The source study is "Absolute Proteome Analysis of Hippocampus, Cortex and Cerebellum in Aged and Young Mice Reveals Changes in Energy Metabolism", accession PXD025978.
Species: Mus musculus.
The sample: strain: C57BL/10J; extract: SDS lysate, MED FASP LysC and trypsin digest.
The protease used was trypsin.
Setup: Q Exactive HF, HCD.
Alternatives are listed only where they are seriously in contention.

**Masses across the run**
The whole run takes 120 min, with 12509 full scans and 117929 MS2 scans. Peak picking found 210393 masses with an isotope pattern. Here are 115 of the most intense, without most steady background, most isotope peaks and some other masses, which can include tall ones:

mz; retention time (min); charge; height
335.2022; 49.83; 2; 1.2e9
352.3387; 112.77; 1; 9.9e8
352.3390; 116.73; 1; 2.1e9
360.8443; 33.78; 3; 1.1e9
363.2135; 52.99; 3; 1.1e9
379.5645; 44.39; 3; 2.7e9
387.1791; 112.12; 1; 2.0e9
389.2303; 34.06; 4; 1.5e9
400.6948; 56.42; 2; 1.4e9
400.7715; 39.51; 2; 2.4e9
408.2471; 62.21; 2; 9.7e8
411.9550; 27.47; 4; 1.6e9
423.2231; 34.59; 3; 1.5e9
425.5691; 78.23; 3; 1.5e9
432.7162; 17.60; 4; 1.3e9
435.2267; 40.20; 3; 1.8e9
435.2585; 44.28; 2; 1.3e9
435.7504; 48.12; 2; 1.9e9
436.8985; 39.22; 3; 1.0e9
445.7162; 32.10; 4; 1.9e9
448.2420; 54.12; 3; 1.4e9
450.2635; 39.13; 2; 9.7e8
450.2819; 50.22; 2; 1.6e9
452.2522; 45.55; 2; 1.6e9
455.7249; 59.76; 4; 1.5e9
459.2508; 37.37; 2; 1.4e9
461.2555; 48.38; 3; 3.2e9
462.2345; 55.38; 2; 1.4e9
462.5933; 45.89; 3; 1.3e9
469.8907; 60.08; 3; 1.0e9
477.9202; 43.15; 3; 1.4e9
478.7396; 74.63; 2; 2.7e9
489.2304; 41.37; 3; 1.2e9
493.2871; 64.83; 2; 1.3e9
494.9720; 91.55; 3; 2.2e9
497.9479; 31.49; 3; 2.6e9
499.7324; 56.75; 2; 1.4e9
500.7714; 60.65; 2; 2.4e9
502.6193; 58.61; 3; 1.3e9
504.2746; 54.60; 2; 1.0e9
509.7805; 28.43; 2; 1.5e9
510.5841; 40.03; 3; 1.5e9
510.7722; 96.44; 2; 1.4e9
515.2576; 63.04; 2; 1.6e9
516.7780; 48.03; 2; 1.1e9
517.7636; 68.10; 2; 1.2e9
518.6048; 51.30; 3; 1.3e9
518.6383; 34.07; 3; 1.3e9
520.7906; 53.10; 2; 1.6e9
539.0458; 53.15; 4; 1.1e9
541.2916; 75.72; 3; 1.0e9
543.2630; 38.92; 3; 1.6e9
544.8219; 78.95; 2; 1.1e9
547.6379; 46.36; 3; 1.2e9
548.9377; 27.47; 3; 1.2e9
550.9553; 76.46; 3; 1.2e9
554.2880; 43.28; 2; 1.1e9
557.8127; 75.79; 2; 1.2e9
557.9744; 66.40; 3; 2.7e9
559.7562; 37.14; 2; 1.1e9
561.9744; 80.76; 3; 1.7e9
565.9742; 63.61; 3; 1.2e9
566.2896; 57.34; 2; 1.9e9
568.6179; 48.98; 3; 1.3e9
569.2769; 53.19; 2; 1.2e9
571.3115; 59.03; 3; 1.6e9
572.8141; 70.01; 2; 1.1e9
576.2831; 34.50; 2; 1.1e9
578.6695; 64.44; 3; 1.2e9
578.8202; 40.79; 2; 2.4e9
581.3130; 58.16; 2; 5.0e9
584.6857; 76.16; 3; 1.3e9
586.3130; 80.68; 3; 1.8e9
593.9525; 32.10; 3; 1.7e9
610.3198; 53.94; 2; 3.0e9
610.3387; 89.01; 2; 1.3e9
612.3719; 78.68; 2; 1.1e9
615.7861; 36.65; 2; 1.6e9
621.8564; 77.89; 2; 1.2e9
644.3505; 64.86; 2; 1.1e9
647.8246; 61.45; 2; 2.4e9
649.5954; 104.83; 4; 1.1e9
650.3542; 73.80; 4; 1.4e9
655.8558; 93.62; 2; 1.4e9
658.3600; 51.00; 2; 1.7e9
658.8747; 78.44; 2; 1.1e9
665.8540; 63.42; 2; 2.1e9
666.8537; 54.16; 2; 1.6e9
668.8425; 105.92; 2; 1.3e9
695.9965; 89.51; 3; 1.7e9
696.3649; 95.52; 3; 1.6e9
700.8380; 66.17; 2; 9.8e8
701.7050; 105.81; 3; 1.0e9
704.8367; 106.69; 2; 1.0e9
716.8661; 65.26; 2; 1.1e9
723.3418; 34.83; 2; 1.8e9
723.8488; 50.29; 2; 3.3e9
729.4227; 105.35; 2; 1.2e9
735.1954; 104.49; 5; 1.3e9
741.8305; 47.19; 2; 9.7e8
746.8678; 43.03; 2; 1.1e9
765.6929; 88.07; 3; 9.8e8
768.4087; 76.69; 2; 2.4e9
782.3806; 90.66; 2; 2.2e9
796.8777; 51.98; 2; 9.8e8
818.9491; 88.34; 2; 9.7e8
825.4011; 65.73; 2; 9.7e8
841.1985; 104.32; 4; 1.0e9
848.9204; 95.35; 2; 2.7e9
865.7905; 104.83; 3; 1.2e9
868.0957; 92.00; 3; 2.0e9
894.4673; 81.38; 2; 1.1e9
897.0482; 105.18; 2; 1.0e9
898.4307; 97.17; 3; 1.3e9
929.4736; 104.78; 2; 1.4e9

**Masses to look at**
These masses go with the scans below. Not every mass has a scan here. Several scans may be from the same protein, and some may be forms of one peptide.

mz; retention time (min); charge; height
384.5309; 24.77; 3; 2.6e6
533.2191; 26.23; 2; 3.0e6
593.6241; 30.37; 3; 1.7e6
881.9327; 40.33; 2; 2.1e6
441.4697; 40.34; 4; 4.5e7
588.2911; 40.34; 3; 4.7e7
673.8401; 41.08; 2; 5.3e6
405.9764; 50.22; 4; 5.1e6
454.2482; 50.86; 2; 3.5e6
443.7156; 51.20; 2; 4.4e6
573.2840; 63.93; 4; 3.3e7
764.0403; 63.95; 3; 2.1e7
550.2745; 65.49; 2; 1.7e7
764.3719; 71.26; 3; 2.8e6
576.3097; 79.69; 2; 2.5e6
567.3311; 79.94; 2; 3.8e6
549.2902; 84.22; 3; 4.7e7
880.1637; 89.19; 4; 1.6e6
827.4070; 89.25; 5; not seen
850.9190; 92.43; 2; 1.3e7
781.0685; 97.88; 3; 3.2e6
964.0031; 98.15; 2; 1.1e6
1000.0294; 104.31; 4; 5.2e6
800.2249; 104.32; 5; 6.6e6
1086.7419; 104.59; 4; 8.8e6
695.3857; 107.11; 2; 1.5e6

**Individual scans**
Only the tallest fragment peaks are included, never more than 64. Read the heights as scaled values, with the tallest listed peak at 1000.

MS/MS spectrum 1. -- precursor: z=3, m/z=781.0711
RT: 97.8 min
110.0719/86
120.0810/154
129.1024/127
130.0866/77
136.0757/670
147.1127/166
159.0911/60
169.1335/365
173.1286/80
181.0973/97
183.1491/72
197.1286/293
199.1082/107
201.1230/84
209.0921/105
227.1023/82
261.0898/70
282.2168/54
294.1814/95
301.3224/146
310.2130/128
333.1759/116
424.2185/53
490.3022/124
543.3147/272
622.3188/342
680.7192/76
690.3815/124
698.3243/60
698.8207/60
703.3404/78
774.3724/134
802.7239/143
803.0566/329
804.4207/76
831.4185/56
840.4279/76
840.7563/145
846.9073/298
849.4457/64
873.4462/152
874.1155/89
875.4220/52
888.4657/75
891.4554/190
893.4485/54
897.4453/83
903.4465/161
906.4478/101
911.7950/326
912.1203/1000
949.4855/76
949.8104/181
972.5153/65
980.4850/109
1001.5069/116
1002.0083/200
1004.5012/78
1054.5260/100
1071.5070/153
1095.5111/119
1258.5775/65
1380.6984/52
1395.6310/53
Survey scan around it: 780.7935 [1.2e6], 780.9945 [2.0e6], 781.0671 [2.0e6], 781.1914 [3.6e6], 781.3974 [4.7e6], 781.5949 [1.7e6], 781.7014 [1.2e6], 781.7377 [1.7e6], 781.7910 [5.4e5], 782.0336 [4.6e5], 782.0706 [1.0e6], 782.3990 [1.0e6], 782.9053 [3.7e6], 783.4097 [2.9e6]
Fragment matches:
147.1127	y_1
424.2185	y_3
622.3188	y_5
849.4457	y_8
980.4850	y_9
1095.5111	y_10
1258.5775	y_11
1395.6310	y_12
698.3243	y_12^2
846.9073	y_15^2
903.4465	y_16^2
1001.5069	y_18^2
227.1023	b_2
129.1024	y_1-H2O
130.0866	y_1-NH3
209.0921	b_2-H2O
199.1082	a_2
310.2130	int(IPV)
110.0719	immonium H
136.0757	immonium Y
698.8207	y_12^2 13C
1002.0083	y_18^2 13C
Candidate: EPIPVLPTVHYN(+0.98)MGGIPTNYK 99%
Source protein: Succinate dehydrogenase [ubiquinone] flavoprotein subunit, mitochondrial (Sdha, Q8K2B3)

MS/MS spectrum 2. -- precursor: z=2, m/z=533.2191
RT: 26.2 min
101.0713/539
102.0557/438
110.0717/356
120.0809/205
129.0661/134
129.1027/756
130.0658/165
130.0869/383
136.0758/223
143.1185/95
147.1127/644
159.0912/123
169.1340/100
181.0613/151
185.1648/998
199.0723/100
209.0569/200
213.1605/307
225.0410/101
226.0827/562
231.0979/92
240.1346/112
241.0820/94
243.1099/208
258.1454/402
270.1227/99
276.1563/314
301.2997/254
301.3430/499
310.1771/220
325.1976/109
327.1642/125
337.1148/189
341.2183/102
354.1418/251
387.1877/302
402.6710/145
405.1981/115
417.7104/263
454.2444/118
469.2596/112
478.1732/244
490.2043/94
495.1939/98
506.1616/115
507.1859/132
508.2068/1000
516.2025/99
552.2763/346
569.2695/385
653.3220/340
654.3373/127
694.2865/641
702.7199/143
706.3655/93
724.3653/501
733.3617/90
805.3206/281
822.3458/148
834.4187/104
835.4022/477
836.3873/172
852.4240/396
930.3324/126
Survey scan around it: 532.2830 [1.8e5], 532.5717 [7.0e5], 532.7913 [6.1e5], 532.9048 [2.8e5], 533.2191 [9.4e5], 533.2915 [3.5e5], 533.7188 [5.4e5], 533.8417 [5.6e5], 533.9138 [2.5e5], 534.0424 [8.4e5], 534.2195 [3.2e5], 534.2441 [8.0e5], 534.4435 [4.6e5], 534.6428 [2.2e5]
Fragment matches:
147.1127	y_1
276.1563	y_2
405.1981	y_3
508.2068	y_4
694.2865	y_5
822.3458	y_6
129.1027	y_1-H2O
130.0869	y_1-NH3
258.1454	y_2-H2O
387.1877	y_3-H2O
805.3206	y_6-NH3
402.6710	y_6-H2O^2
226.0827	b_2-H2O
354.1418	b_3-H2O
102.0557	a_1
101.0713	immonium Q
159.0912	immonium W
Candidate: ENQWCEEK 99%
Source protein: S-phase kinase-associated protein 1 (Skp1, Q9WTX5)
Probable co-eluting peptide: VIQATGGGAYK [z=2] - b_2 213.1605, y_2 310.1771, b_3 341.2183, y_6 552.2763, y_7 653.3220, y_8 724.3653, y_9 852.4240

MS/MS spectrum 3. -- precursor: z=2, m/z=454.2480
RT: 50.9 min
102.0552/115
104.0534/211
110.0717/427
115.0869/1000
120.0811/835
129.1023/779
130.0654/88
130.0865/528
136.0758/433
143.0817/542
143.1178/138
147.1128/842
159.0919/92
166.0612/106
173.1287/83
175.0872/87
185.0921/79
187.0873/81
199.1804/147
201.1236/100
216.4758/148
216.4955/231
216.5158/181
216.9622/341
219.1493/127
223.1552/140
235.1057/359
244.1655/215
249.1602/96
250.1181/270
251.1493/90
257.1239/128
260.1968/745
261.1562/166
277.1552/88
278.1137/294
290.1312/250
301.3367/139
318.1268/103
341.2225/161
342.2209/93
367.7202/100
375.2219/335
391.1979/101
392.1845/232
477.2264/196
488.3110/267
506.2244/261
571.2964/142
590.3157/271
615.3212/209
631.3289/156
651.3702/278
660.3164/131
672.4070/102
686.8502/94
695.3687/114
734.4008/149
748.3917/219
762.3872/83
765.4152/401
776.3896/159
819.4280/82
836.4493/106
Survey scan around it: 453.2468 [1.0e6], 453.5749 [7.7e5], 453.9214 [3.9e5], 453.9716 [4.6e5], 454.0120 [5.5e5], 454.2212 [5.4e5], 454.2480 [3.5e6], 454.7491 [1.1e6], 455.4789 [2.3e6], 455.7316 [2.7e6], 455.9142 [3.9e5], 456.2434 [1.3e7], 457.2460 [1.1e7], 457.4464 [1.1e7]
Fragment matches:
147.1128	y_1
260.1968	y_2
375.2219	y_3
488.3110	y_4
651.3702	y_5
765.4152	y_6
836.4493	y_7
143.0817	b_2
257.1239	b_3
129.1023	y_1-H2O
130.0865	y_1-NH3
748.3917	y_6-NH3
819.4280	y_7-NH3
115.0869	a_2
391.1979	int(NYL)
392.1845	int(YLD)
506.2244	int(NYLD)
136.0758	immonium Y
Candidate: AANYLDIK 99%
Source protein: S-phase kinase-associated protein 1 (Skp1, Q9WTX5)

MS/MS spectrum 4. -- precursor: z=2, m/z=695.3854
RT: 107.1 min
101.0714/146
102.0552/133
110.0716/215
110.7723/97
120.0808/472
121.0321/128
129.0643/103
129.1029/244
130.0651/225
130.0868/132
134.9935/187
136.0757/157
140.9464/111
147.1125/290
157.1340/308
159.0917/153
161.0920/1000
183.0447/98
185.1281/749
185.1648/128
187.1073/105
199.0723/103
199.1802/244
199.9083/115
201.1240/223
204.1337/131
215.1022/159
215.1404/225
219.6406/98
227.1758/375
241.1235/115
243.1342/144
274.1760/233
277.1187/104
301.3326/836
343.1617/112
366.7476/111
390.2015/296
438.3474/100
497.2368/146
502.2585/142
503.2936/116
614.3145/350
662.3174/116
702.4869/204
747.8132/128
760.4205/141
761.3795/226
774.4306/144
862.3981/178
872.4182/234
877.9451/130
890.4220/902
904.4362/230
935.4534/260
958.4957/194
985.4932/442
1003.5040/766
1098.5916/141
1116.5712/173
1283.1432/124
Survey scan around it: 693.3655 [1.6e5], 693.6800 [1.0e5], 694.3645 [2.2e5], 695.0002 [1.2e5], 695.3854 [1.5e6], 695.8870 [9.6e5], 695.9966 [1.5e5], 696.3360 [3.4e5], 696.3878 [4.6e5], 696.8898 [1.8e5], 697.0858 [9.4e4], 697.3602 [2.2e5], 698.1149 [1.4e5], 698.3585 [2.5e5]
Fragment matches:
161.0920	y_2
274.1760	y_3
215.1022	b_2
343.1617	b_3
614.3145	b_6
761.3795	b_7
890.4220	b_8
1003.5040	b_9
872.4182	b_8-H2O
985.4932	b_9-H2O
1098.5916	b_10-H2O
187.1073	a_2
390.2015	int(LFE)
101.0714	immonium Q
102.0552	immonium E
120.0808	immonium F
Candidate: VDQGTLFELILAA 99%
Source protein: S-phase kinase-associated protein 1 (Skp1, Q9WTX5)

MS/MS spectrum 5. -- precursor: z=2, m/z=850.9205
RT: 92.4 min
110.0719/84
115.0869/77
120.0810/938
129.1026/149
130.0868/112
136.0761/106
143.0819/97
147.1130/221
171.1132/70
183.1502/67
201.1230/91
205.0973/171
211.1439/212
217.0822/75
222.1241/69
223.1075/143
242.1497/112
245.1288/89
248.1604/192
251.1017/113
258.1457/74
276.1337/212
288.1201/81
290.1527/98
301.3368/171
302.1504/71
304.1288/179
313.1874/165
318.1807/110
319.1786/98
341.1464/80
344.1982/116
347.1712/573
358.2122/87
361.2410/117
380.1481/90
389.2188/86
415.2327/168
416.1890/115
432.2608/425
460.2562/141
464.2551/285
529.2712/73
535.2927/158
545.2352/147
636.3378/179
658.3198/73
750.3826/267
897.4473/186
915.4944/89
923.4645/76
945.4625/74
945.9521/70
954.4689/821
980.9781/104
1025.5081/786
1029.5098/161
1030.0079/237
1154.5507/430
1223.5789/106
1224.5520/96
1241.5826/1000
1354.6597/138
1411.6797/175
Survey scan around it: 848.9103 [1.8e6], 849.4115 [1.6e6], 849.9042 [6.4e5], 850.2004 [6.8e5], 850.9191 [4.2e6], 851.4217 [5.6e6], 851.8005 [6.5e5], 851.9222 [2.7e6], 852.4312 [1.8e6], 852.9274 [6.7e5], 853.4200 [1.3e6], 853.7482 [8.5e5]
Fragment matches:
147.1130	y_1
248.1604	y_2
361.2410	y_3
464.2551	y_4
535.2927	y_5
636.3378	y_6
750.3826	y_7
897.4473	y_8
954.4689	y_9
1025.5081	y_10
1154.5507	y_11
1241.5826	y_12
1354.6597	y_13
1411.6797	y_14
143.0819	b_2
290.1527	b_3
347.1712	b_4
460.2562	b_5
129.1026	y_1-H2O
130.0868	y_1-NH3
1223.5789	y_12-H2O
1224.5520	y_12-NH3
529.2712	b_6-H2O
658.3198	b_7-H2O
115.0869	a_2
319.1786	a_4
432.2608	a_5
171.1132	int(GL)
201.1230	int(LS)
205.0973	int(FG)
217.0822	int(SE)
258.1457	int(GLS)
276.1337	int(AFG)
288.1201	int(SEA)
318.1807	int(FGL)
389.2188	int(AFGL)
120.0810	immonium F
Candidate: AAFGLSEAGFNTACLTK 99%
Source protein: Succinate dehydrogenase [ubiquinone] flavoprotein subunit, mitochondrial (Sdha, Q8K2B3)

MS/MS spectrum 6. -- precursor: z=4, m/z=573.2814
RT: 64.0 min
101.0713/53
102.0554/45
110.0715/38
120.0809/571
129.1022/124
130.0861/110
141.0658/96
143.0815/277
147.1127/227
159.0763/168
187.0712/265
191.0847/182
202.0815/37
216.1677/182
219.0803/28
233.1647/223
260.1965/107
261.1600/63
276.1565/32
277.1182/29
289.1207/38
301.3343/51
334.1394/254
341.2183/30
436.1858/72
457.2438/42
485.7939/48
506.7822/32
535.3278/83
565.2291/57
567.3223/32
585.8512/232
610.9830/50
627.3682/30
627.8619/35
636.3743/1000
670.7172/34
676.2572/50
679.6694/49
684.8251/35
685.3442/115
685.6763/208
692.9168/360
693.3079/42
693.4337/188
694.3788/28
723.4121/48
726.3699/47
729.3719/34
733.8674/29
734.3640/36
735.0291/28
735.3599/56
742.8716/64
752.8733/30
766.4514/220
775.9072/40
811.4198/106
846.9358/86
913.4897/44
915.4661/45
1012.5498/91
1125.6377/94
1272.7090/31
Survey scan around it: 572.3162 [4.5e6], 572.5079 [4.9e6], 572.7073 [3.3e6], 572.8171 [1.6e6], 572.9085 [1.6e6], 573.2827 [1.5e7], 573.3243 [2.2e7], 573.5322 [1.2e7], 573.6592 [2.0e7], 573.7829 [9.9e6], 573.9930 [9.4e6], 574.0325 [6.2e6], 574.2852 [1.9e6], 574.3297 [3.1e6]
Fragment matches:
147.1127	y_1
276.1565	y_2
436.1858	y_4
565.2291	y_5
726.3699	y_13^2
775.9072	y_14^2
811.4198	y_15^2
846.9358	y_16^2
915.4661	y_17^2
735.0291	y_20^3
219.0803	b_2
742.8716	b_14^2
129.1022	y_1-H2O
130.0861	y_1-NH3
676.2572	y_6-NH3
684.8251	b_13-NH3^2
733.8674	b_14-H2O^2
734.3640	b_14-NH3^2
191.0847	a_2
341.2183	int(VLQ)
101.0713	immonium Q
102.0554	immonium E
110.0715	immonium H
120.0809	immonium F
735.3599	y_20^3 13C
Candidate: SMQNHAAVFRVGSVLQEGCEK 99%
Source protein: Succinate dehydrogenase [ubiquinone] flavoprotein subunit, mitochondrial (Sdha, Q8K2B3)

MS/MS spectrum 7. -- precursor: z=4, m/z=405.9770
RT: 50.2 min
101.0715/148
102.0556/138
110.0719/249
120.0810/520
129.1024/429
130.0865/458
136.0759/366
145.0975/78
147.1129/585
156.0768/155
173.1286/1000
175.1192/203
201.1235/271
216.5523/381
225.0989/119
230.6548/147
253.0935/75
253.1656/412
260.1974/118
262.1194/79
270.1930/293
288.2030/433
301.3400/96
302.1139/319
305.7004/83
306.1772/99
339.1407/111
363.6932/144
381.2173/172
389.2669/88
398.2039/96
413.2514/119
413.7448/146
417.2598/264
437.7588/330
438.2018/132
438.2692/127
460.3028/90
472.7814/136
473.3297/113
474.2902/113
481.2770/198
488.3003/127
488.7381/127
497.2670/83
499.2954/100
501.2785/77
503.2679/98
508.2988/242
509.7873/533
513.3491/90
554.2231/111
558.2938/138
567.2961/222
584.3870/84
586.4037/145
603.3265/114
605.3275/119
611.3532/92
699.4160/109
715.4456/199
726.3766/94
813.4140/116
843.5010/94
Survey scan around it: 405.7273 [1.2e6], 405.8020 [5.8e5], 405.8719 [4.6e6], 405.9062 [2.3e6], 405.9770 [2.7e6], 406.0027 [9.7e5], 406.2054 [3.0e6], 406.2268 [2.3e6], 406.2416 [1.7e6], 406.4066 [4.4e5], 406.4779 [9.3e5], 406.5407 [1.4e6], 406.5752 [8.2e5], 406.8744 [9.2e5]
Fragment matches:
175.1192	y_1
288.2030	y_2
605.3275	y_5
381.2173	y_6^2
437.7588	y_7^2
481.2770	y_8^2
509.7873	y_9^2
567.2961	y_10^2
503.2679	y_13^3
270.1930	b_2
417.2598	b_3
488.3003	b_4
603.3265	b_5
501.2785	y_9-NH3^2
558.2938	y_10-H2O^2
253.1656	b_2-NH3
389.2669	a_3
460.3028	a_4
102.0556	immonium E
120.0810	immonium F
Candidate: LRFADGSIRTSELR 99%
Source protein: Succinate dehydrogenase [ubiquinone] flavoprotein subunit, mitochondrial (Sdha, Q8K2B3)

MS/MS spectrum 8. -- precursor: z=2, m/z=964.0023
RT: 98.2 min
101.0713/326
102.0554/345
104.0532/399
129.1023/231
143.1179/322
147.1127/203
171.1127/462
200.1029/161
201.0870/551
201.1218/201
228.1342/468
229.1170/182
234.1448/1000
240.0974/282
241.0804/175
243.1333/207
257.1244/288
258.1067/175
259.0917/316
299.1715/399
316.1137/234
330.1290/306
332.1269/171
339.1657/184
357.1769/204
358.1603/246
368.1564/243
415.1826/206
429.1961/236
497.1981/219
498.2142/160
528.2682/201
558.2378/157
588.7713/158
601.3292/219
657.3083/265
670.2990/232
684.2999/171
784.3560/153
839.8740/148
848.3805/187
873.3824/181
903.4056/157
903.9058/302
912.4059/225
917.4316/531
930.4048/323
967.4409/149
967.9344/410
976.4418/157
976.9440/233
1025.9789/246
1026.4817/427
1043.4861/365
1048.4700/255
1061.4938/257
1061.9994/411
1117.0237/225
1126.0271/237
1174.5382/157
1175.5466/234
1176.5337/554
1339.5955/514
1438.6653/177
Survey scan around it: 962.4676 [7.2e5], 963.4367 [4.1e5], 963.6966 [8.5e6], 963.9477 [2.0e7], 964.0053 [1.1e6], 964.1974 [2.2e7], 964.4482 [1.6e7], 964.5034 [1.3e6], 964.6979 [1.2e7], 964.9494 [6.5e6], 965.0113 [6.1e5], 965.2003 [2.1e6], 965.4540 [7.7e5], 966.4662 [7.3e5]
Fragment matches:
601.3292	y_5
243.1333	b_2
101.0713	immonium Q
102.0554	immonium E
Candidate: LEELLLEASQEAPRDTL 60%; or none of these 40%
Source protein: Protein phosphatase 1 regulatory subunit 37 (Ppp1r37, Q8BKR5), if the peptide is right

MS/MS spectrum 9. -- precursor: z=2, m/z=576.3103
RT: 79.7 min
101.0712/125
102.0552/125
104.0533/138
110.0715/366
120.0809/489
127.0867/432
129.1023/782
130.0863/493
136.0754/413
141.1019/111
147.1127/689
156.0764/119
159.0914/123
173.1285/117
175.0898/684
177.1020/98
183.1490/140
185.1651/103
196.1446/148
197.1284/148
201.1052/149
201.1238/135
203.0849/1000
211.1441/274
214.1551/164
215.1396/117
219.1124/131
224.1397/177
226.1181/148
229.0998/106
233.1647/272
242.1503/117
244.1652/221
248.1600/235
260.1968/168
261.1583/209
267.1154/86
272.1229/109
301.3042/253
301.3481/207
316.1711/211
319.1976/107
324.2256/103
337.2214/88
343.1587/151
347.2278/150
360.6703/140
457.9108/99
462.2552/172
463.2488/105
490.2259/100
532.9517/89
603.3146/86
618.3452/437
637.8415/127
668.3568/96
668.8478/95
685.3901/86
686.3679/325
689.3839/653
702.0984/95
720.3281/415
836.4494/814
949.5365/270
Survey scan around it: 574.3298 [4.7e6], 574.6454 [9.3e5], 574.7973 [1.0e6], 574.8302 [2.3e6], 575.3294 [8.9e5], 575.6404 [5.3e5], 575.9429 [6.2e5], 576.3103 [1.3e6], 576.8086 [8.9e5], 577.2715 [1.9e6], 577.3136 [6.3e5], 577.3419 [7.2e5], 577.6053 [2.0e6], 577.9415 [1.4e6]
Fragment matches:
147.1127	y_1
248.1600	y_2
347.2278	y_3
462.2552	y_4
618.3452	y_6
689.3839	y_7
836.4494	y_8
949.5365	y_9
203.0849	b_2
316.1711	b_3
129.1023	y_1-H2O
130.0863	y_1-NH3
175.0898	a_2
173.1285	int(VT-CO)
201.1238	int(VT)
219.1124	int(FA)
233.1647	int(IF-CO)
261.1583	int(IF)
272.1229	int(GVD)
343.1587	int(AGVD)
104.0533	immonium M
120.0809	immonium F
Candidate: AMIFAGVDVTK 99%
Source protein: Succinate dehydrogenase [ubiquinone] flavoprotein subunit, mitochondrial (Sdha, Q8K2B3)

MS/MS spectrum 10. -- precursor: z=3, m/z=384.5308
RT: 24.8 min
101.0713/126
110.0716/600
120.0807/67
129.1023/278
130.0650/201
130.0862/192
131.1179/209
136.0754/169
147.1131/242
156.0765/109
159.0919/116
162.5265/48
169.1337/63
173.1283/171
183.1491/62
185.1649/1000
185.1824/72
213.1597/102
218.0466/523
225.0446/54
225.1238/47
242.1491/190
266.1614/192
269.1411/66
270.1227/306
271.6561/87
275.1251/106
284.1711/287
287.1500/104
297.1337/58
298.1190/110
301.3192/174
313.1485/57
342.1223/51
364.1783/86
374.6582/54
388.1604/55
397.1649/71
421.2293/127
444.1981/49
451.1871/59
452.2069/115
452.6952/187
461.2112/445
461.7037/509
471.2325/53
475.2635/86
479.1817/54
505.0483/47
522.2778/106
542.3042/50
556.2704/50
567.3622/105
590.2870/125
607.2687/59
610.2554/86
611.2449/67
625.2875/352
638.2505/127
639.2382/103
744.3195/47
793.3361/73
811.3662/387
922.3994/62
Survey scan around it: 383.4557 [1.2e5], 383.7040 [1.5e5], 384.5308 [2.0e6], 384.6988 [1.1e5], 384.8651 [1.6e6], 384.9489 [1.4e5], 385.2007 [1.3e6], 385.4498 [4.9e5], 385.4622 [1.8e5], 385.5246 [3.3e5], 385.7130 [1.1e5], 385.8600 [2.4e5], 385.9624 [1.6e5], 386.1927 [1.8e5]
Fragment matches:
147.1131	y_1
284.1711	y_2
421.2293	y_3
522.2778	y_4
625.2875	y_5
313.1485	y_5^2
811.3662	y_6
213.1597	b_2
129.1023	y_1-H2O
130.0862	y_1-NH3
266.1614	y_2-H2O
922.3994	y_7-NH3
461.2112	y_7-H2O^2
461.7037	y_7-NH3^2
185.1649	a_2
242.1491	int(IQ)
275.1251	int(HH)
342.1223	int(CTH)
479.1817	int(CTHH)
101.0713	immonium Q
110.0716	immonium H
159.0919	immonium W
Candidate: VIQWCTHHK 99%
Source protein: S-phase kinase-associated protein 1 (Skp1, Q9WTX5)

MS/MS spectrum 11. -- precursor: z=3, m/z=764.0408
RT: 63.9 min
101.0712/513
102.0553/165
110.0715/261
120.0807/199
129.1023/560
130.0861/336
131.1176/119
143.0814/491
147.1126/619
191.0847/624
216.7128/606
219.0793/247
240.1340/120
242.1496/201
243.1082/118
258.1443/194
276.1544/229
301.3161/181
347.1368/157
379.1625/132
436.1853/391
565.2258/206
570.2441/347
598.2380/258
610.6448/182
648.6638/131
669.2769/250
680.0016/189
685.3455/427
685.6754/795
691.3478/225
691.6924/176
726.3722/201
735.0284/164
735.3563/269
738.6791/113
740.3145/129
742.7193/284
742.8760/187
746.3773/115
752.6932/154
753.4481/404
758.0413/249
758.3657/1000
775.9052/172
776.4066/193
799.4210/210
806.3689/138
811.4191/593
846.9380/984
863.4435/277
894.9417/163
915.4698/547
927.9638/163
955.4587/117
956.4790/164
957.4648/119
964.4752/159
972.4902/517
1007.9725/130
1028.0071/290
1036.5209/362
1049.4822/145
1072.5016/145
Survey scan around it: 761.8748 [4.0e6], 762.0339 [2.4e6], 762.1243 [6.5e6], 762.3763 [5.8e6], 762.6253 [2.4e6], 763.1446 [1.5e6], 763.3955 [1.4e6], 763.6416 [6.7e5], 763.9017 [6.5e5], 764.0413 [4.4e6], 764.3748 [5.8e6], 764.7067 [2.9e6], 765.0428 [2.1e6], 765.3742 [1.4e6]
The same neutral mass as scan 6, at another charge and at about the same time. The peaks in common include that scan's y_4, y_5, y_13^2, y_14^2, y_15^2, y_16^2, y_17^2 and y_20^3.
Fragment matches:
147.1126	y_1
276.1544	y_2
379.1625	y_3
436.1853	y_4
565.2258	y_5
806.3689	y_7
1049.4822	y_10
726.3722	y_13^2
775.9052	y_14^2
811.4191	y_15^2
846.9380	y_16^2
915.4698	y_17^2
972.4902	y_18^2
648.6638	y_18^3
1036.5209	y_19^2
691.3478	y_19^3
735.0284	y_20^3
219.0793	b_2
347.1368	b_3
598.2380	b_5
669.2769	b_6
740.3145	b_7
742.8760	b_14^2
799.4210	b_15^2
863.4435	b_16^2
927.9638	b_17^2
956.4790	b_18^2
1007.9725	b_19^2
1072.5016	b_20^2
129.1023	y_1-H2O
130.0861	y_1-NH3
258.1443	y_2-H2O
1028.0071	y_19-NH3^2
191.0847	a_2
570.2441	a_5
758.0413	precursor-H2O^3
758.3657	precursor-NH3^3
143.0814	int(AA)
242.1496	int(LQ)
243.1082	int(QN)
101.0712	immonium Q
102.0553	immonium E
110.0715	immonium H
120.0807	immonium F
735.3563	y_20^3 13C
776.4066	y_14^2 13C
Candidate: SMQNHAAVFRVGSVLQEGCEK 99%
Source protein: Succinate dehydrogenase [ubiquinone] flavoprotein subunit, mitochondrial (Sdha, Q8K2B3)

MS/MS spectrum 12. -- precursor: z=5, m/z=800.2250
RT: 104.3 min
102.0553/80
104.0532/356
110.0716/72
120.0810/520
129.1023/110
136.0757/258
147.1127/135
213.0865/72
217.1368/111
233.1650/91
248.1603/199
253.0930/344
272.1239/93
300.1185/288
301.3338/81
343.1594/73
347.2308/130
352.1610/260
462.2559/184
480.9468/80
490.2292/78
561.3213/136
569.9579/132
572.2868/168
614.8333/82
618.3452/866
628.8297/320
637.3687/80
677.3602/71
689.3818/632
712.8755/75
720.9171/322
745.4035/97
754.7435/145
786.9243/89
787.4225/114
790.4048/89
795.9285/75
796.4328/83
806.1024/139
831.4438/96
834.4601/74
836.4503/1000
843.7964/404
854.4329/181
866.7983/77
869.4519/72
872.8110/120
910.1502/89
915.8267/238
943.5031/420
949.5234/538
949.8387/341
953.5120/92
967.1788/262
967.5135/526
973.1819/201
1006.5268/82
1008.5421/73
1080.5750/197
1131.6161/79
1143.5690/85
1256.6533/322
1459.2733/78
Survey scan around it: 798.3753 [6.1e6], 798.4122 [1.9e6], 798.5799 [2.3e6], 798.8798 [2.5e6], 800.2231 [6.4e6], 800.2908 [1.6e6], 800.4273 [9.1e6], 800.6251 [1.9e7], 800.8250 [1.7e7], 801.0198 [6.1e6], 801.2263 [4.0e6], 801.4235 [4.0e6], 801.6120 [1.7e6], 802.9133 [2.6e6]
Compared with scan 9, the neutral mass is about 2845.48 Da heavier. Recurring here: scan 9's y_1, y_2, y_3, y_4, y_6, y_7 and y_8.
Fragment matches:
147.1127	y_1
248.1603	y_2
347.2308	y_3
462.2559	y_4
561.3213	y_5
618.3452	y_6
689.3818	y_7
836.4503	y_8
1080.5750	y_10
253.0930	b_2
352.1610	b_3
869.4519	b_7
1143.5690	b_9
572.2868	b_9^2
1256.6533	b_10
628.8297	b_10^2
677.3602	b_11^2
790.4048	b_13^2
854.4329	b_14^2
569.9579	b_14^3
1131.6161	b_19^2
754.7435	b_19^3
806.1024	b_21^3
843.7964	b_22^3
872.8110	b_23^3
915.8267	b_24^3
1459.2733	b_26^2
973.1819	b_26^3
129.1023	y_1-H2O
272.1239	int(GVD)
343.1594	int(AGVD)
102.0553	immonium E
104.0532	immonium M
110.0716	immonium H
120.0810	immonium F
136.0757	immonium Y
Candidate: DHVYLQLHHLPPEQLATRLPGISETAMIFAGVDVTK 99%
Source protein: Succinate dehydrogenase [ubiquinone] flavoprotein subunit, mitochondrial (Sdha, Q8K2B3)

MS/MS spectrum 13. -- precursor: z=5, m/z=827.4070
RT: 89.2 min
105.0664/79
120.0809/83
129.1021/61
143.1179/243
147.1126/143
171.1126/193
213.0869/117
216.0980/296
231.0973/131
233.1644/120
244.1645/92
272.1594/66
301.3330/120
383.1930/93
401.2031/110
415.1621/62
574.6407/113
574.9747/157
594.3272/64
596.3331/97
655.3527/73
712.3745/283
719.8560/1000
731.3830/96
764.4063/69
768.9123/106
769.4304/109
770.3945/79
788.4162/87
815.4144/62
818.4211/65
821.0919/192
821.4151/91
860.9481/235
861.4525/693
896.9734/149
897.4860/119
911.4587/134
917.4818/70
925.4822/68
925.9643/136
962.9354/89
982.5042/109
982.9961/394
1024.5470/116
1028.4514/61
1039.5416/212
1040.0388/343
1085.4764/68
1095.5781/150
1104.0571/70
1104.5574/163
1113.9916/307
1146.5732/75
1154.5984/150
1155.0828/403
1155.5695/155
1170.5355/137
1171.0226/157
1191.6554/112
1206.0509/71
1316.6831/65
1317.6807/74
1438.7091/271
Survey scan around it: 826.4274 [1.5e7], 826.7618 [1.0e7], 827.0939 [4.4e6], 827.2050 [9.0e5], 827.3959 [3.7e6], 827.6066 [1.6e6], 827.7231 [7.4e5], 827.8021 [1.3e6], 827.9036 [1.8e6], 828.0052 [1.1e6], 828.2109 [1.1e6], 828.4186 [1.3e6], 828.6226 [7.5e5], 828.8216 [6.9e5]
Fragment matches:
147.1126	y_1
962.9354	y_14^2
1028.4514	y_15^2
1085.4764	y_16^2
1113.9916	y_17^2
1170.5355	y_18^2
1206.0509	y_19^2
655.3527	b_12^2
712.3745	b_14^2
768.9123	b_15^2
861.4525	b_17^2
574.6407	b_17^3
896.9734	b_18^2
1104.5574	b_22^2
129.1021	y_1-H2O
1095.5781	b_22-H2O^2
233.1644	a_2
272.1594	int(TVA)
120.0809	immonium F
574.9747	b_17^3 13C
Candidate: LFPTRSHTVAAQGGINAALGNMEEDNWRWHFYDTVK at M+1 90%
Source protein: Succinate dehydrogenase [ubiquinone] flavoprotein subunit, mitochondrial (Sdha, Q8K2B3)

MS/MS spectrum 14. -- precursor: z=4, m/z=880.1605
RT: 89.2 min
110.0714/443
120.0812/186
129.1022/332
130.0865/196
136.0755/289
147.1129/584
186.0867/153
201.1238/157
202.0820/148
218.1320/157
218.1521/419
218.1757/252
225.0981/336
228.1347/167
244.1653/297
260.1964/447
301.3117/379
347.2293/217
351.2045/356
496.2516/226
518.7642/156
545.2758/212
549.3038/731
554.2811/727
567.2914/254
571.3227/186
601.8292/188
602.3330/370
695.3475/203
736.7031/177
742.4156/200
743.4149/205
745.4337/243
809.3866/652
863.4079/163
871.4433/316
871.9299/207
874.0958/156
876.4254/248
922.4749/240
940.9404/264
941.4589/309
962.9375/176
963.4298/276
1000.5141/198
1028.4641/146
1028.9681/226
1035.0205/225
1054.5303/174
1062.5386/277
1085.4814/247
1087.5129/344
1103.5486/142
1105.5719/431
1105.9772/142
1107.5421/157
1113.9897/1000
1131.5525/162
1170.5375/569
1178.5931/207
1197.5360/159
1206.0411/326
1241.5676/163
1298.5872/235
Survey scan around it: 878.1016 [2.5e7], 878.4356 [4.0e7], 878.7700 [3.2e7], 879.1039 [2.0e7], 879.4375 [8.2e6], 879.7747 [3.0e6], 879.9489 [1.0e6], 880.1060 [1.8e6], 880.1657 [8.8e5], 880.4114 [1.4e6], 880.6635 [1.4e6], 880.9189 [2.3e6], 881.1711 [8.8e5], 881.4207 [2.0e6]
Fragment matches:
147.1129	y_1
347.2293	y_3
962.9375	y_14^2
1028.4641	y_15^2
1085.4814	y_16^2
1113.9897	y_17^2
1170.5375	y_18^2
1206.0411	y_19^2
1241.5676	y_20^2
1298.5872	y_21^2
225.0981	b_2
496.2516	b_5
567.2914	b_6
695.3475	b_7
809.3866	b_9
922.4749	b_10
518.7642	b_11^2
554.2811	b_12^2
1178.5931	b_13
129.1022	y_1-H2O
130.0865	y_1-NH3
1197.5360	y_19-NH3^2
545.2758	b_12-H2O^2
186.0867	int(QG)
201.1238	int(TV)
228.1347	int(IN)
110.0714	immonium H
120.0812	immonium F
136.0755	immonium Y
1028.9681	y_15^2 13C
Candidate: SHTVAAQGGINAALGNMEEDNWRWHFYDTVK 99%
Source protein: Succinate dehydrogenase [ubiquinone] flavoprotein subunit, mitochondrial (Sdha, Q8K2B3)

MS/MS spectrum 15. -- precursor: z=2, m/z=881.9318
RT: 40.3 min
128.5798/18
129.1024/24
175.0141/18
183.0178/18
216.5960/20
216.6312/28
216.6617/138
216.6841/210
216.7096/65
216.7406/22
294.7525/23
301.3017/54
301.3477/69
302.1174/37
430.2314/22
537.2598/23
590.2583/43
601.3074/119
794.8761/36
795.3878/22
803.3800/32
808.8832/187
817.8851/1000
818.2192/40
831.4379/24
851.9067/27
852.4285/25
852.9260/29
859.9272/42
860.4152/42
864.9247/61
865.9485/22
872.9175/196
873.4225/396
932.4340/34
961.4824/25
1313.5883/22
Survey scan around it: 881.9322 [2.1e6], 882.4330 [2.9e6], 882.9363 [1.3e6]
Fragment matches:
430.2314	y_4
590.2583	y_6
803.3800	y_8
932.4340	y_9
601.3074	y_11^2
831.4379	b_7
808.8832	b_15^2
129.1024	y_1-H2O
302.1174	b_3-H2O
872.9175	precursor-H2O^2
873.4225	precursor-NH3^2
Candidate: SMTLEIREGRGCGPEK 90%
Source protein: Succinate dehydrogenase [ubiquinone] flavoprotein subunit, mitochondrial (Sdha, Q8K2B3)

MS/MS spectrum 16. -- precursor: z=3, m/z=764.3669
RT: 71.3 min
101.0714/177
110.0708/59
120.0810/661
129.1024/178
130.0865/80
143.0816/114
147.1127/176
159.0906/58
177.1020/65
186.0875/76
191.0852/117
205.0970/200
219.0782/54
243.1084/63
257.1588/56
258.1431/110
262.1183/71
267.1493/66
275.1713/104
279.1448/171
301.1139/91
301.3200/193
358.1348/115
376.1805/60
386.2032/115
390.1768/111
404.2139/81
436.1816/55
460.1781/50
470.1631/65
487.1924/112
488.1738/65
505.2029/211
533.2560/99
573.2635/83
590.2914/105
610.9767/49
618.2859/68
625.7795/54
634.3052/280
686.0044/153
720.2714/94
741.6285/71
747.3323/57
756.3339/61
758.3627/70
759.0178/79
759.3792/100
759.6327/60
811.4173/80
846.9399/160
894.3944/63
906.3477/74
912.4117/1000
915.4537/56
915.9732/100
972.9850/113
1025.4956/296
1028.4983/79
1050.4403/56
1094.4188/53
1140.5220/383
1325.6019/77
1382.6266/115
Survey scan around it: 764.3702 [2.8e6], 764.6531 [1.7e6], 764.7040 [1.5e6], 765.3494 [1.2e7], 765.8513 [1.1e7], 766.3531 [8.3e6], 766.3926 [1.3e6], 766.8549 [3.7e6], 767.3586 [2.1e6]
Compared with scan 11, this peptide measures about 0.98 Da heavier. Shared peaks include that scan's b_2, y_1, y_4, y_15^2, y_16^2 and y_17^2. Shifted by that mass, divided by the ion's charge: scan 11's y_18^2 to 972.9850.
Fragment matches:
147.1127	y_1
436.1816	y_4
811.4173	y_15^2
846.9399	y_16^2
915.4537	y_17^2
972.9850	y_18^2
219.0782	b_2
129.1024	y_1-H2O
130.0865	y_1-NH3
258.1431	y_2-H2O
1028.4983	y_19-NH3^2
191.0852	a_2
758.3627	precursor-H2O^3
101.0714	immonium Q
110.0708	immonium H
120.0810	immonium F
Candidate: SMQN(+0.98)HAAVFRVGSVLQEGCEK 85%; or none of these 15%
Source protein: Succinate dehydrogenase [ubiquinone] flavoprotein subunit, mitochondrial (Sdha, Q8K2B3)

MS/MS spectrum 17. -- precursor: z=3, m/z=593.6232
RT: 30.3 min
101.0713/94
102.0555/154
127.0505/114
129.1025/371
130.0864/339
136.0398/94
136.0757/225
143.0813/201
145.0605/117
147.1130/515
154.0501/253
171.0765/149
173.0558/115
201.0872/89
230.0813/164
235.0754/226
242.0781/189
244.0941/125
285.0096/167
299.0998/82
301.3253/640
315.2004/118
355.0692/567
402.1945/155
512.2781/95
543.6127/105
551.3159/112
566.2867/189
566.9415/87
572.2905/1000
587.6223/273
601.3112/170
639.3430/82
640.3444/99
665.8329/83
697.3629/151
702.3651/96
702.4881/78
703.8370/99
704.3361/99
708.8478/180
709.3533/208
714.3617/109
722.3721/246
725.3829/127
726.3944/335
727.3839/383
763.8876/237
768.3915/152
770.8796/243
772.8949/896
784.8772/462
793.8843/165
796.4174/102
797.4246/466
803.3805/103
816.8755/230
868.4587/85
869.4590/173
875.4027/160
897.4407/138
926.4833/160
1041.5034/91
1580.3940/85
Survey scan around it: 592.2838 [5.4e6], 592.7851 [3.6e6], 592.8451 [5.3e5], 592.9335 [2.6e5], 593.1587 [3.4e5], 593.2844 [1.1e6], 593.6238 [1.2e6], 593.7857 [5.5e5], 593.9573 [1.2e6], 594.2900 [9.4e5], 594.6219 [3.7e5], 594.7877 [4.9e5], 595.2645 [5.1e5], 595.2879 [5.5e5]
Compared with scan 15, the neutral mass is about 16.00 Da heavier. Recurring here: that scan's y_8 and y_11^2. Shifted by that mass, divided by the ion's charge: scan 15's b_15^2 to 816.8755.
Fragment matches:
147.1130	y_1
803.3805	y_8
402.1945	y_8^2
601.3112	y_11^2
665.8329	y_12^2
722.3721	y_13^2
772.8949	y_14^2
235.0754	b_2
703.8370	b_13^2
816.8755	b_15^2
129.1025	y_1-H2O
130.0864	y_1-NH3
763.8876	y_14-H2O^2
171.0765	b_2-CH4SO
572.2905	precursor-CH4SO^3
587.6223	precursor-H2O^3
102.0555	immonium E
704.3361	b_13^2 13C
Candidate: SM(+15.99)TLEIREGRGCGPEK 90%
Source protein: Succinate dehydrogenase [ubiquinone] flavoprotein subunit, mitochondrial (Sdha, Q8K2B3)

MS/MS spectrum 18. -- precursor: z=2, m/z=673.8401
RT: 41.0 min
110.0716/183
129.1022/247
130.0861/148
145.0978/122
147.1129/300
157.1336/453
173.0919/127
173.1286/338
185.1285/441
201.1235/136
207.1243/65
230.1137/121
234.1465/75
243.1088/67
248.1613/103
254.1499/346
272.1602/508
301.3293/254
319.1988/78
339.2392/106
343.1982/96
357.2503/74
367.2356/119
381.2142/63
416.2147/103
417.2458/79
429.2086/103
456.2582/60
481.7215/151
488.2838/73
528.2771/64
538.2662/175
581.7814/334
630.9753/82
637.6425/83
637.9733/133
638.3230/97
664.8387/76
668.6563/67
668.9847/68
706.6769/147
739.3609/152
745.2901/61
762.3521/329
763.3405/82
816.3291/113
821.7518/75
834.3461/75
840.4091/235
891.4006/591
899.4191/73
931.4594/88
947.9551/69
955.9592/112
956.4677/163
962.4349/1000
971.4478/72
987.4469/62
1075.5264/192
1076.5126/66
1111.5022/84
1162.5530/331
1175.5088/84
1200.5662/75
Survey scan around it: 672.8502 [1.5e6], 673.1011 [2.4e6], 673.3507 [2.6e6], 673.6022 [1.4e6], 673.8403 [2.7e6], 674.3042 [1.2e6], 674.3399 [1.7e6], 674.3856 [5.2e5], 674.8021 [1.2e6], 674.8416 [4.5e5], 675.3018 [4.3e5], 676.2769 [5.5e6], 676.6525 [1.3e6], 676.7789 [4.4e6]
Fragment matches:
147.1129	y_1
416.2147	y_4
762.3521	y_7
891.4006	y_8
962.4349	y_9
481.7215	y_9^2
1075.5264	y_10
538.2662	y_10^2
1162.5530	y_11
581.7814	y_11^2
638.3230	y_12^2
185.1285	b_2
272.1602	b_3
931.4594	b_9
1200.5662	b_12
129.1022	y_1-H2O
130.0861	y_1-NH3
254.1499	b_3-H2O
367.2356	b_4-H2O
157.1336	a_2
664.8387	precursor-H2O^2
173.1286	int(LS-CO)
201.1235	int(LS)
Candidate: ALSIAESCRPGDK 99%
Source protein: Succinate dehydrogenase [ubiquinone] flavoprotein subunit, mitochondrial (Sdha, Q8K2B3)

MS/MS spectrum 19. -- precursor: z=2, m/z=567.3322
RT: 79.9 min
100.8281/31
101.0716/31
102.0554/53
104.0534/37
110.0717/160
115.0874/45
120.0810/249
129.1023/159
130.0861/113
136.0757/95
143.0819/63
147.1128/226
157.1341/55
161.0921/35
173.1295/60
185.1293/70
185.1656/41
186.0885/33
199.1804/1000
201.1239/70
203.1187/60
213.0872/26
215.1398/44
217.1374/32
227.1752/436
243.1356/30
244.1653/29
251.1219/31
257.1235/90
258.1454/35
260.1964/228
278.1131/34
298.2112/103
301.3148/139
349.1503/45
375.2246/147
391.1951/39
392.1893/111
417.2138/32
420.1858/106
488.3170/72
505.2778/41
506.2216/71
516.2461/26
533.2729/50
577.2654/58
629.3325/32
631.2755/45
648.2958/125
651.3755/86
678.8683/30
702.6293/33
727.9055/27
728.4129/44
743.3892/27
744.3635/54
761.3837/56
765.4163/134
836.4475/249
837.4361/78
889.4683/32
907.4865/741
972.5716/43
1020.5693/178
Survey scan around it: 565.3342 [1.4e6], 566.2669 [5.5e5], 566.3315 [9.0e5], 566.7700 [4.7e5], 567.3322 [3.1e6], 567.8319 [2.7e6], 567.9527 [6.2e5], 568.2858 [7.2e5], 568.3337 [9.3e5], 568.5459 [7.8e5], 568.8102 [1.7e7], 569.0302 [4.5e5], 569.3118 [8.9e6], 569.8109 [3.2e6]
Relative to scan 3, the neutral mass is about 226.17 Da heavier. The peaks in common include that scan's y_1, y_2, y_3, y_4, y_5, y_6 and y_7.
Fragment matches:
147.1128	y_1
260.1964	y_2
375.2246	y_3
488.3170	y_4
651.3755	y_5
765.4163	y_6
836.4475	y_7
907.4865	y_8
1020.5693	y_9
227.1752	b_2
298.2112	b_3
129.1023	y_1-H2O
130.0861	y_1-NH3
889.4683	y_8-H2O
629.3325	b_6-NH3
199.1804	a_2
115.0874	int(AA-CO)
143.0819	int(AA)
157.1341	int(LA-CO)
185.1293	int(LA)
186.0885	int(AN)
257.1235	int(AAN)
278.1131	int(NY)
349.1503	int(ANY)
391.1951	int(NYL)
420.1858	int(AANY)
506.2216	int(NYLD)
136.0757	immonium Y
Candidate: ILAANYLDIK 99%
Source protein: S-phase kinase-associated protein 1 (Skp1, Q9WTX5)

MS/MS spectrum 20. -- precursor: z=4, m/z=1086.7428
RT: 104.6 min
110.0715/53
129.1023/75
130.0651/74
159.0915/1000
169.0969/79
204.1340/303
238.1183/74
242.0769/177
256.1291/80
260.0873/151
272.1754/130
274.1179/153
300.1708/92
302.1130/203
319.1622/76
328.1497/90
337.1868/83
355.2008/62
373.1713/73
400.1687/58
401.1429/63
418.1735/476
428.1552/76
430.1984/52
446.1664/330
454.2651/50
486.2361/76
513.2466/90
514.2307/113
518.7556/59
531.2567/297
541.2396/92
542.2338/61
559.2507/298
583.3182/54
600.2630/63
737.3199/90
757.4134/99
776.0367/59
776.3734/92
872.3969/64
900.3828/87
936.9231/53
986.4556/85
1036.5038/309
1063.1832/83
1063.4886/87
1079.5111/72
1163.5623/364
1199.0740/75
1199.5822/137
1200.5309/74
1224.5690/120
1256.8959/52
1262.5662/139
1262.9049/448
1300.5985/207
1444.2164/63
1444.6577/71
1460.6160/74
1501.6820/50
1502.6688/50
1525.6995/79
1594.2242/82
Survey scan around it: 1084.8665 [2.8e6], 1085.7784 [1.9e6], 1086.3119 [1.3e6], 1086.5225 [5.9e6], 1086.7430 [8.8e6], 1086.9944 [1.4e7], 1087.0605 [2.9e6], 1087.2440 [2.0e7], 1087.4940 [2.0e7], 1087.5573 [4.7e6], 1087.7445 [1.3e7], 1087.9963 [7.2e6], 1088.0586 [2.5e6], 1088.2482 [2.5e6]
Fragment matches:
204.1340	y_2
319.1622	y_3
1036.5038	y_9
518.7556	y_9^2
1224.5690	y_11
1501.6820	y_13
872.3969	y_15^2
936.9231	y_16^2
986.4556	y_17^2
1079.5111	y_19^2
1163.5623	y_21^2
776.0367	y_21^3
1199.0740	y_22^2
1262.5662	y_34^3
260.0873	b_3
446.1664	b_4
559.2507	b_5
129.1023	y_1-H2O
430.1984	y_4-H2O
242.0769	b_3-H2O
428.1552	b_4-H2O
541.2396	b_5-H2O
418.1735	a_4
531.2567	a_5
169.0969	int(AP)
238.1183	int(PAS-H2O)
256.1291	int(PAS)
272.1754	int(WL-CO)
274.1179	int(DW-CO)
300.1708	int(WL)
302.1130	int(DW)
454.2651	int(PASVV)
110.0715	immonium H
159.0915	immonium W
776.3734	y_21^3 13C
1199.5822	y_22^2 13C
1262.9049	y_34^3 13C
Candidate: GSDWLGDQDAIHYMTEQAPASVVELENYGMPFSRTEDGK 90%
Source protein: Succinate dehydrogenase [ubiquinone] flavoprotein subunit, mitochondrial (Sdha, Q8K2B3)

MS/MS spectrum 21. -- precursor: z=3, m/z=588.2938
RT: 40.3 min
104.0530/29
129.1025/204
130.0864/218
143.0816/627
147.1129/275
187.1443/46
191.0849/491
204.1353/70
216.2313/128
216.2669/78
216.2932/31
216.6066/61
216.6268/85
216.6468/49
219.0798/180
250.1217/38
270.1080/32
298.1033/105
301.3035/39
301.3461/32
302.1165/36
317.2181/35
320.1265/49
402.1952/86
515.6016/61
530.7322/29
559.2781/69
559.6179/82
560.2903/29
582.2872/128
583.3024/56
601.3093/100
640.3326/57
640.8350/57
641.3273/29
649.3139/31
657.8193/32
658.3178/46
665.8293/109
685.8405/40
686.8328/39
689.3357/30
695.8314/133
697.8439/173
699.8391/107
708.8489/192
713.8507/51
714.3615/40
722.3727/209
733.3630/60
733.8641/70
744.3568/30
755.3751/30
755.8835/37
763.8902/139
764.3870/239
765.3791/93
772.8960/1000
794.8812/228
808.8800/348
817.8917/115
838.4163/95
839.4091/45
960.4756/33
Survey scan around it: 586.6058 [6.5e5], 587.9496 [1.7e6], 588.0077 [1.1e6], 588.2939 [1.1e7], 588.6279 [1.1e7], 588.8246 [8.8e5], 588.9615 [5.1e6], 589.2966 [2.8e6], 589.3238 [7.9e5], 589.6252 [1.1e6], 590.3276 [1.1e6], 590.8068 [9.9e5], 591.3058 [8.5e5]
Compared with scan 17, this peptide measures about 15.99 Da lighter. The peaks in common include scan 17's y_1, y_8^2, y_11^2, y_12^2, y_13^2 and y_14^2. Moved by the same mass, divided by the ion's charge: that scan's b_13^2 to 695.8314, b_15^2 to 808.8800.
Fragment matches:
147.1129	y_1
402.1952	y_8^2
601.3093	y_11^2
665.8293	y_12^2
722.3727	y_13^2
772.8960	y_14^2
515.6016	y_14^3
838.4163	y_15^2
559.2781	y_15^3
219.0798	b_2
320.1265	b_3
960.4756	b_8
695.8314	b_13^2
744.3568	b_14^2
808.8800	b_15^2
129.1025	y_1-H2O
130.0864	y_1-NH3
763.8902	y_14-H2O^2
764.3870	y_14-NH3^2
302.1165	b_3-H2O
658.3178	b_12-H2O^2
686.8328	b_13-H2O^2
191.0849	a_2
582.2872	precursor-H2O^3
104.0530	immonium M
559.6179	y_15^3 13C
Candidate: SMTLEIREGRGCGPEK 90%
Source protein: Succinate dehydrogenase [ubiquinone] flavoprotein subunit, mitochondrial (Sdha, Q8K2B3)

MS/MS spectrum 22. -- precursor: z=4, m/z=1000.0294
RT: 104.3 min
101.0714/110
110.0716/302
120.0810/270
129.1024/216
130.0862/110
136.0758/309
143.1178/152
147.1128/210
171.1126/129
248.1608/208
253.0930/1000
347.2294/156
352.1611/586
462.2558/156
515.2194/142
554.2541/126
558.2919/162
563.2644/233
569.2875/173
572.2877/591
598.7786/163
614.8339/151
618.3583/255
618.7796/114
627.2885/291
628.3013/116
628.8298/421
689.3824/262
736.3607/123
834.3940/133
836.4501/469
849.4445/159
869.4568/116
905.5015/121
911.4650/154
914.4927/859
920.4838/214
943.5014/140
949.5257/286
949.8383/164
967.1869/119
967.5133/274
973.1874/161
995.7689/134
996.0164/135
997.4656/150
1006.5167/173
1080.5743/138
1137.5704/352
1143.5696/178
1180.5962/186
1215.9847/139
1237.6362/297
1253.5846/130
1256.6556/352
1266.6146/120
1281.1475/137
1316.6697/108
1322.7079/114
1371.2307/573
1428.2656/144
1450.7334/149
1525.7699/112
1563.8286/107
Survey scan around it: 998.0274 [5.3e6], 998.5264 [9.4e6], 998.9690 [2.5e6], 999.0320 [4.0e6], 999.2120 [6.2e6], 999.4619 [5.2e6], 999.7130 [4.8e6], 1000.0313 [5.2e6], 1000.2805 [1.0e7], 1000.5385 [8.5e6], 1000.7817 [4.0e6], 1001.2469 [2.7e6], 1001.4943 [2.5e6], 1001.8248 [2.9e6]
The same neutral mass as scan 12, in a different charge state and at about the same time. Shared peaks include scan 12's b_26^3, y_1, y_2, y_3, y_4, y_7, y_8 and y_10.
Fragment matches:
147.1128	y_1
248.1608	y_2
347.2294	y_3
462.2558	y_4
689.3824	y_7
836.4501	y_8
949.5257	y_9
1080.5743	y_10
1322.7079	y_25^2
1371.2307	y_26^2
914.4927	y_26^3
1215.9847	y_33^3
253.0930	b_2
352.1611	b_3
515.2194	b_4
869.4568	b_7
1006.5167	b_8
1143.5696	b_9
572.2877	b_9^2
1256.6556	b_10
628.8298	b_10^2
973.1874	b_26^3
129.1024	y_1-H2O
130.0862	y_1-NH3
995.7689	precursor-NH3^4
143.1178	int(GI-CO)
171.1126	int(GI)
101.0714	immonium Q
110.0716	immonium H
120.0810	immonium F
136.0758	immonium Y
996.0164	precursor-NH3^4 13C
Candidate: DHVYLQLHHLPPEQLATRLPGISETAMIFAGVDVTK 99%
Source protein: Succinate dehydrogenase [ubiquinone] flavoprotein subunit, mitochondrial (Sdha, Q8K2B3)

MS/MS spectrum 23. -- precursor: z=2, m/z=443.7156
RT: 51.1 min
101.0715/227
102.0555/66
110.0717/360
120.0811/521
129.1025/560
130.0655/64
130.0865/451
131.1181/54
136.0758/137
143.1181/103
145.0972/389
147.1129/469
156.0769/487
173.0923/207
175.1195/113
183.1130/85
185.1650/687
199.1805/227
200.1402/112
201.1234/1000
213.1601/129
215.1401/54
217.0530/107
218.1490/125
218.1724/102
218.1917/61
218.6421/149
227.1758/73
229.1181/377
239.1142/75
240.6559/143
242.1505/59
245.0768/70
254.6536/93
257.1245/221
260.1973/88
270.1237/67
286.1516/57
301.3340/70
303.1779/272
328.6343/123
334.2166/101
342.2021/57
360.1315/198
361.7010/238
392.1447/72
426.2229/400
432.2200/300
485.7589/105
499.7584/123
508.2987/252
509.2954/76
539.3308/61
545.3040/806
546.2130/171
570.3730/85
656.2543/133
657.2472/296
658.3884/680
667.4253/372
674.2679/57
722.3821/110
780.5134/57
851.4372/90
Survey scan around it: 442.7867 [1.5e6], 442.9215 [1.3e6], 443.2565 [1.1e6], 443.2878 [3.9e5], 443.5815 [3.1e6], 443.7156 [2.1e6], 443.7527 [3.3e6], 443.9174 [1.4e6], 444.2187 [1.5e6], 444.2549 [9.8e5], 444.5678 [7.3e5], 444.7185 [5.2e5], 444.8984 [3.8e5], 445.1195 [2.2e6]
Against scan 10, this peptide measures about 265.15 Da lighter. Recurring here: scan 10's b_2. Moved by the same mass: scan 10's y_3 to 156.0769 (y_1 here), y_4 to 257.1245 (y_2 here), y_5 to 360.1315 (y_3 here), y_6 to 546.2130 (y_4 here).
Fragment matches:
156.0769	y_1
257.1245	y_2
360.1315	y_3
546.2130	y_4
674.2679	y_5
213.1601	b_2
239.1142	y_2-H2O
657.2472	y_5-NH3
328.6343	y_5-H2O^2
185.1650	a_2
101.0715	immonium Q
110.0717	immonium H
Candidate: VIQWCTH 98%
Source protein: S-phase kinase-associated protein 1 (Skp1, Q9WTX5)

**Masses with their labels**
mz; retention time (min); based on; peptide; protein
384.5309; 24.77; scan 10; VIQWCTHHK; Skp1
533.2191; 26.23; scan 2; ENQWCEEK; Skp1
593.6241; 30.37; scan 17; SM(+15.99)TLEIREGRGCGPEK; Sdha
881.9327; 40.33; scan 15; SMTLEIREGRGCGPEK; Sdha
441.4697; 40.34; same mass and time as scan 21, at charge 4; SMTLEIREGRGCGPEK; Sdha
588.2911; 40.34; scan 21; SMTLEIREGRGCGPEK; Sdha
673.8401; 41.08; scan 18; ALSIAESCRPGDK; Sdha
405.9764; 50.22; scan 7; LRFADGSIRTSELR; Sdha
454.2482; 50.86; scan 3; AANYLDIK; Skp1
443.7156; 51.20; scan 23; VIQWCTH; Skp1
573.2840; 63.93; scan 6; SMQNHAAVFRVGSVLQEGCEK; Sdha
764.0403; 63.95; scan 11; SMQNHAAVFRVGSVLQEGCEK; Sdha
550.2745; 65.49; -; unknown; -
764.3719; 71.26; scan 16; SMQN(+0.98)HAAVFRVGSVLQEGCEK; Sdha
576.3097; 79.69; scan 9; AMIFAGVDVTK; Sdha
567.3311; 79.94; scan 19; ILAANYLDIK; Skp1
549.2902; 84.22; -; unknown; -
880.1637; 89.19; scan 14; SHTVAAQGGINAALGNMEEDNWRWHFYDTVK; Sdha
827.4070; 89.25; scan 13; LFPTRSHTVAAQGGINAALGNMEEDNWRWHFYDTVK at M+1; Sdha
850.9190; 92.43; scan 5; AAFGLSEAGFNTACLTK; Sdha
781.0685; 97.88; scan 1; EPIPVLPTVHYN(+0.98)MGGIPTNYK; Sdha
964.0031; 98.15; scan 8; LEELLLEASQEAPRDTL (uncertain); Ppp1r37, if the peptide is right
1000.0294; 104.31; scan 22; DHVYLQLHHLPPEQLATRLPGISETAMIFAGVDVTK; Sdha
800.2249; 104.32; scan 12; DHVYLQLHHLPPEQLATRLPGISETAMIFAGVDVTK; Sdha
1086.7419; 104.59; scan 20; GSDWLGDQDAIHYMTEQAPASVVELENYGMPFSRTEDGK; Sdha
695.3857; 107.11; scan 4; VDQGTLFELILAA; Skp1

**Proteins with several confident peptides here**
- Scans 1, 5, 6, 7, 9, 11, 12, 13, 14, 15, 16, 17, 18, 20, 21 and 22: 11 peptides of Succinate dehydrogenase [ubiquinone] flavoprotein subunit, mitochondrial (Sdha, Q8K2B3). These scans cover residues 76-167, 346-418, 468-480, 499-512 and 518-538 of its 664 residues.
- Scans 2, 3, 4, 10, 19 and 23: 6 peptides of S-phase kinase-associated protein 1 (Skp1, Q9WTX5). These scans cover residues 58-66, 95-113 and 156-163 of its 163 residues.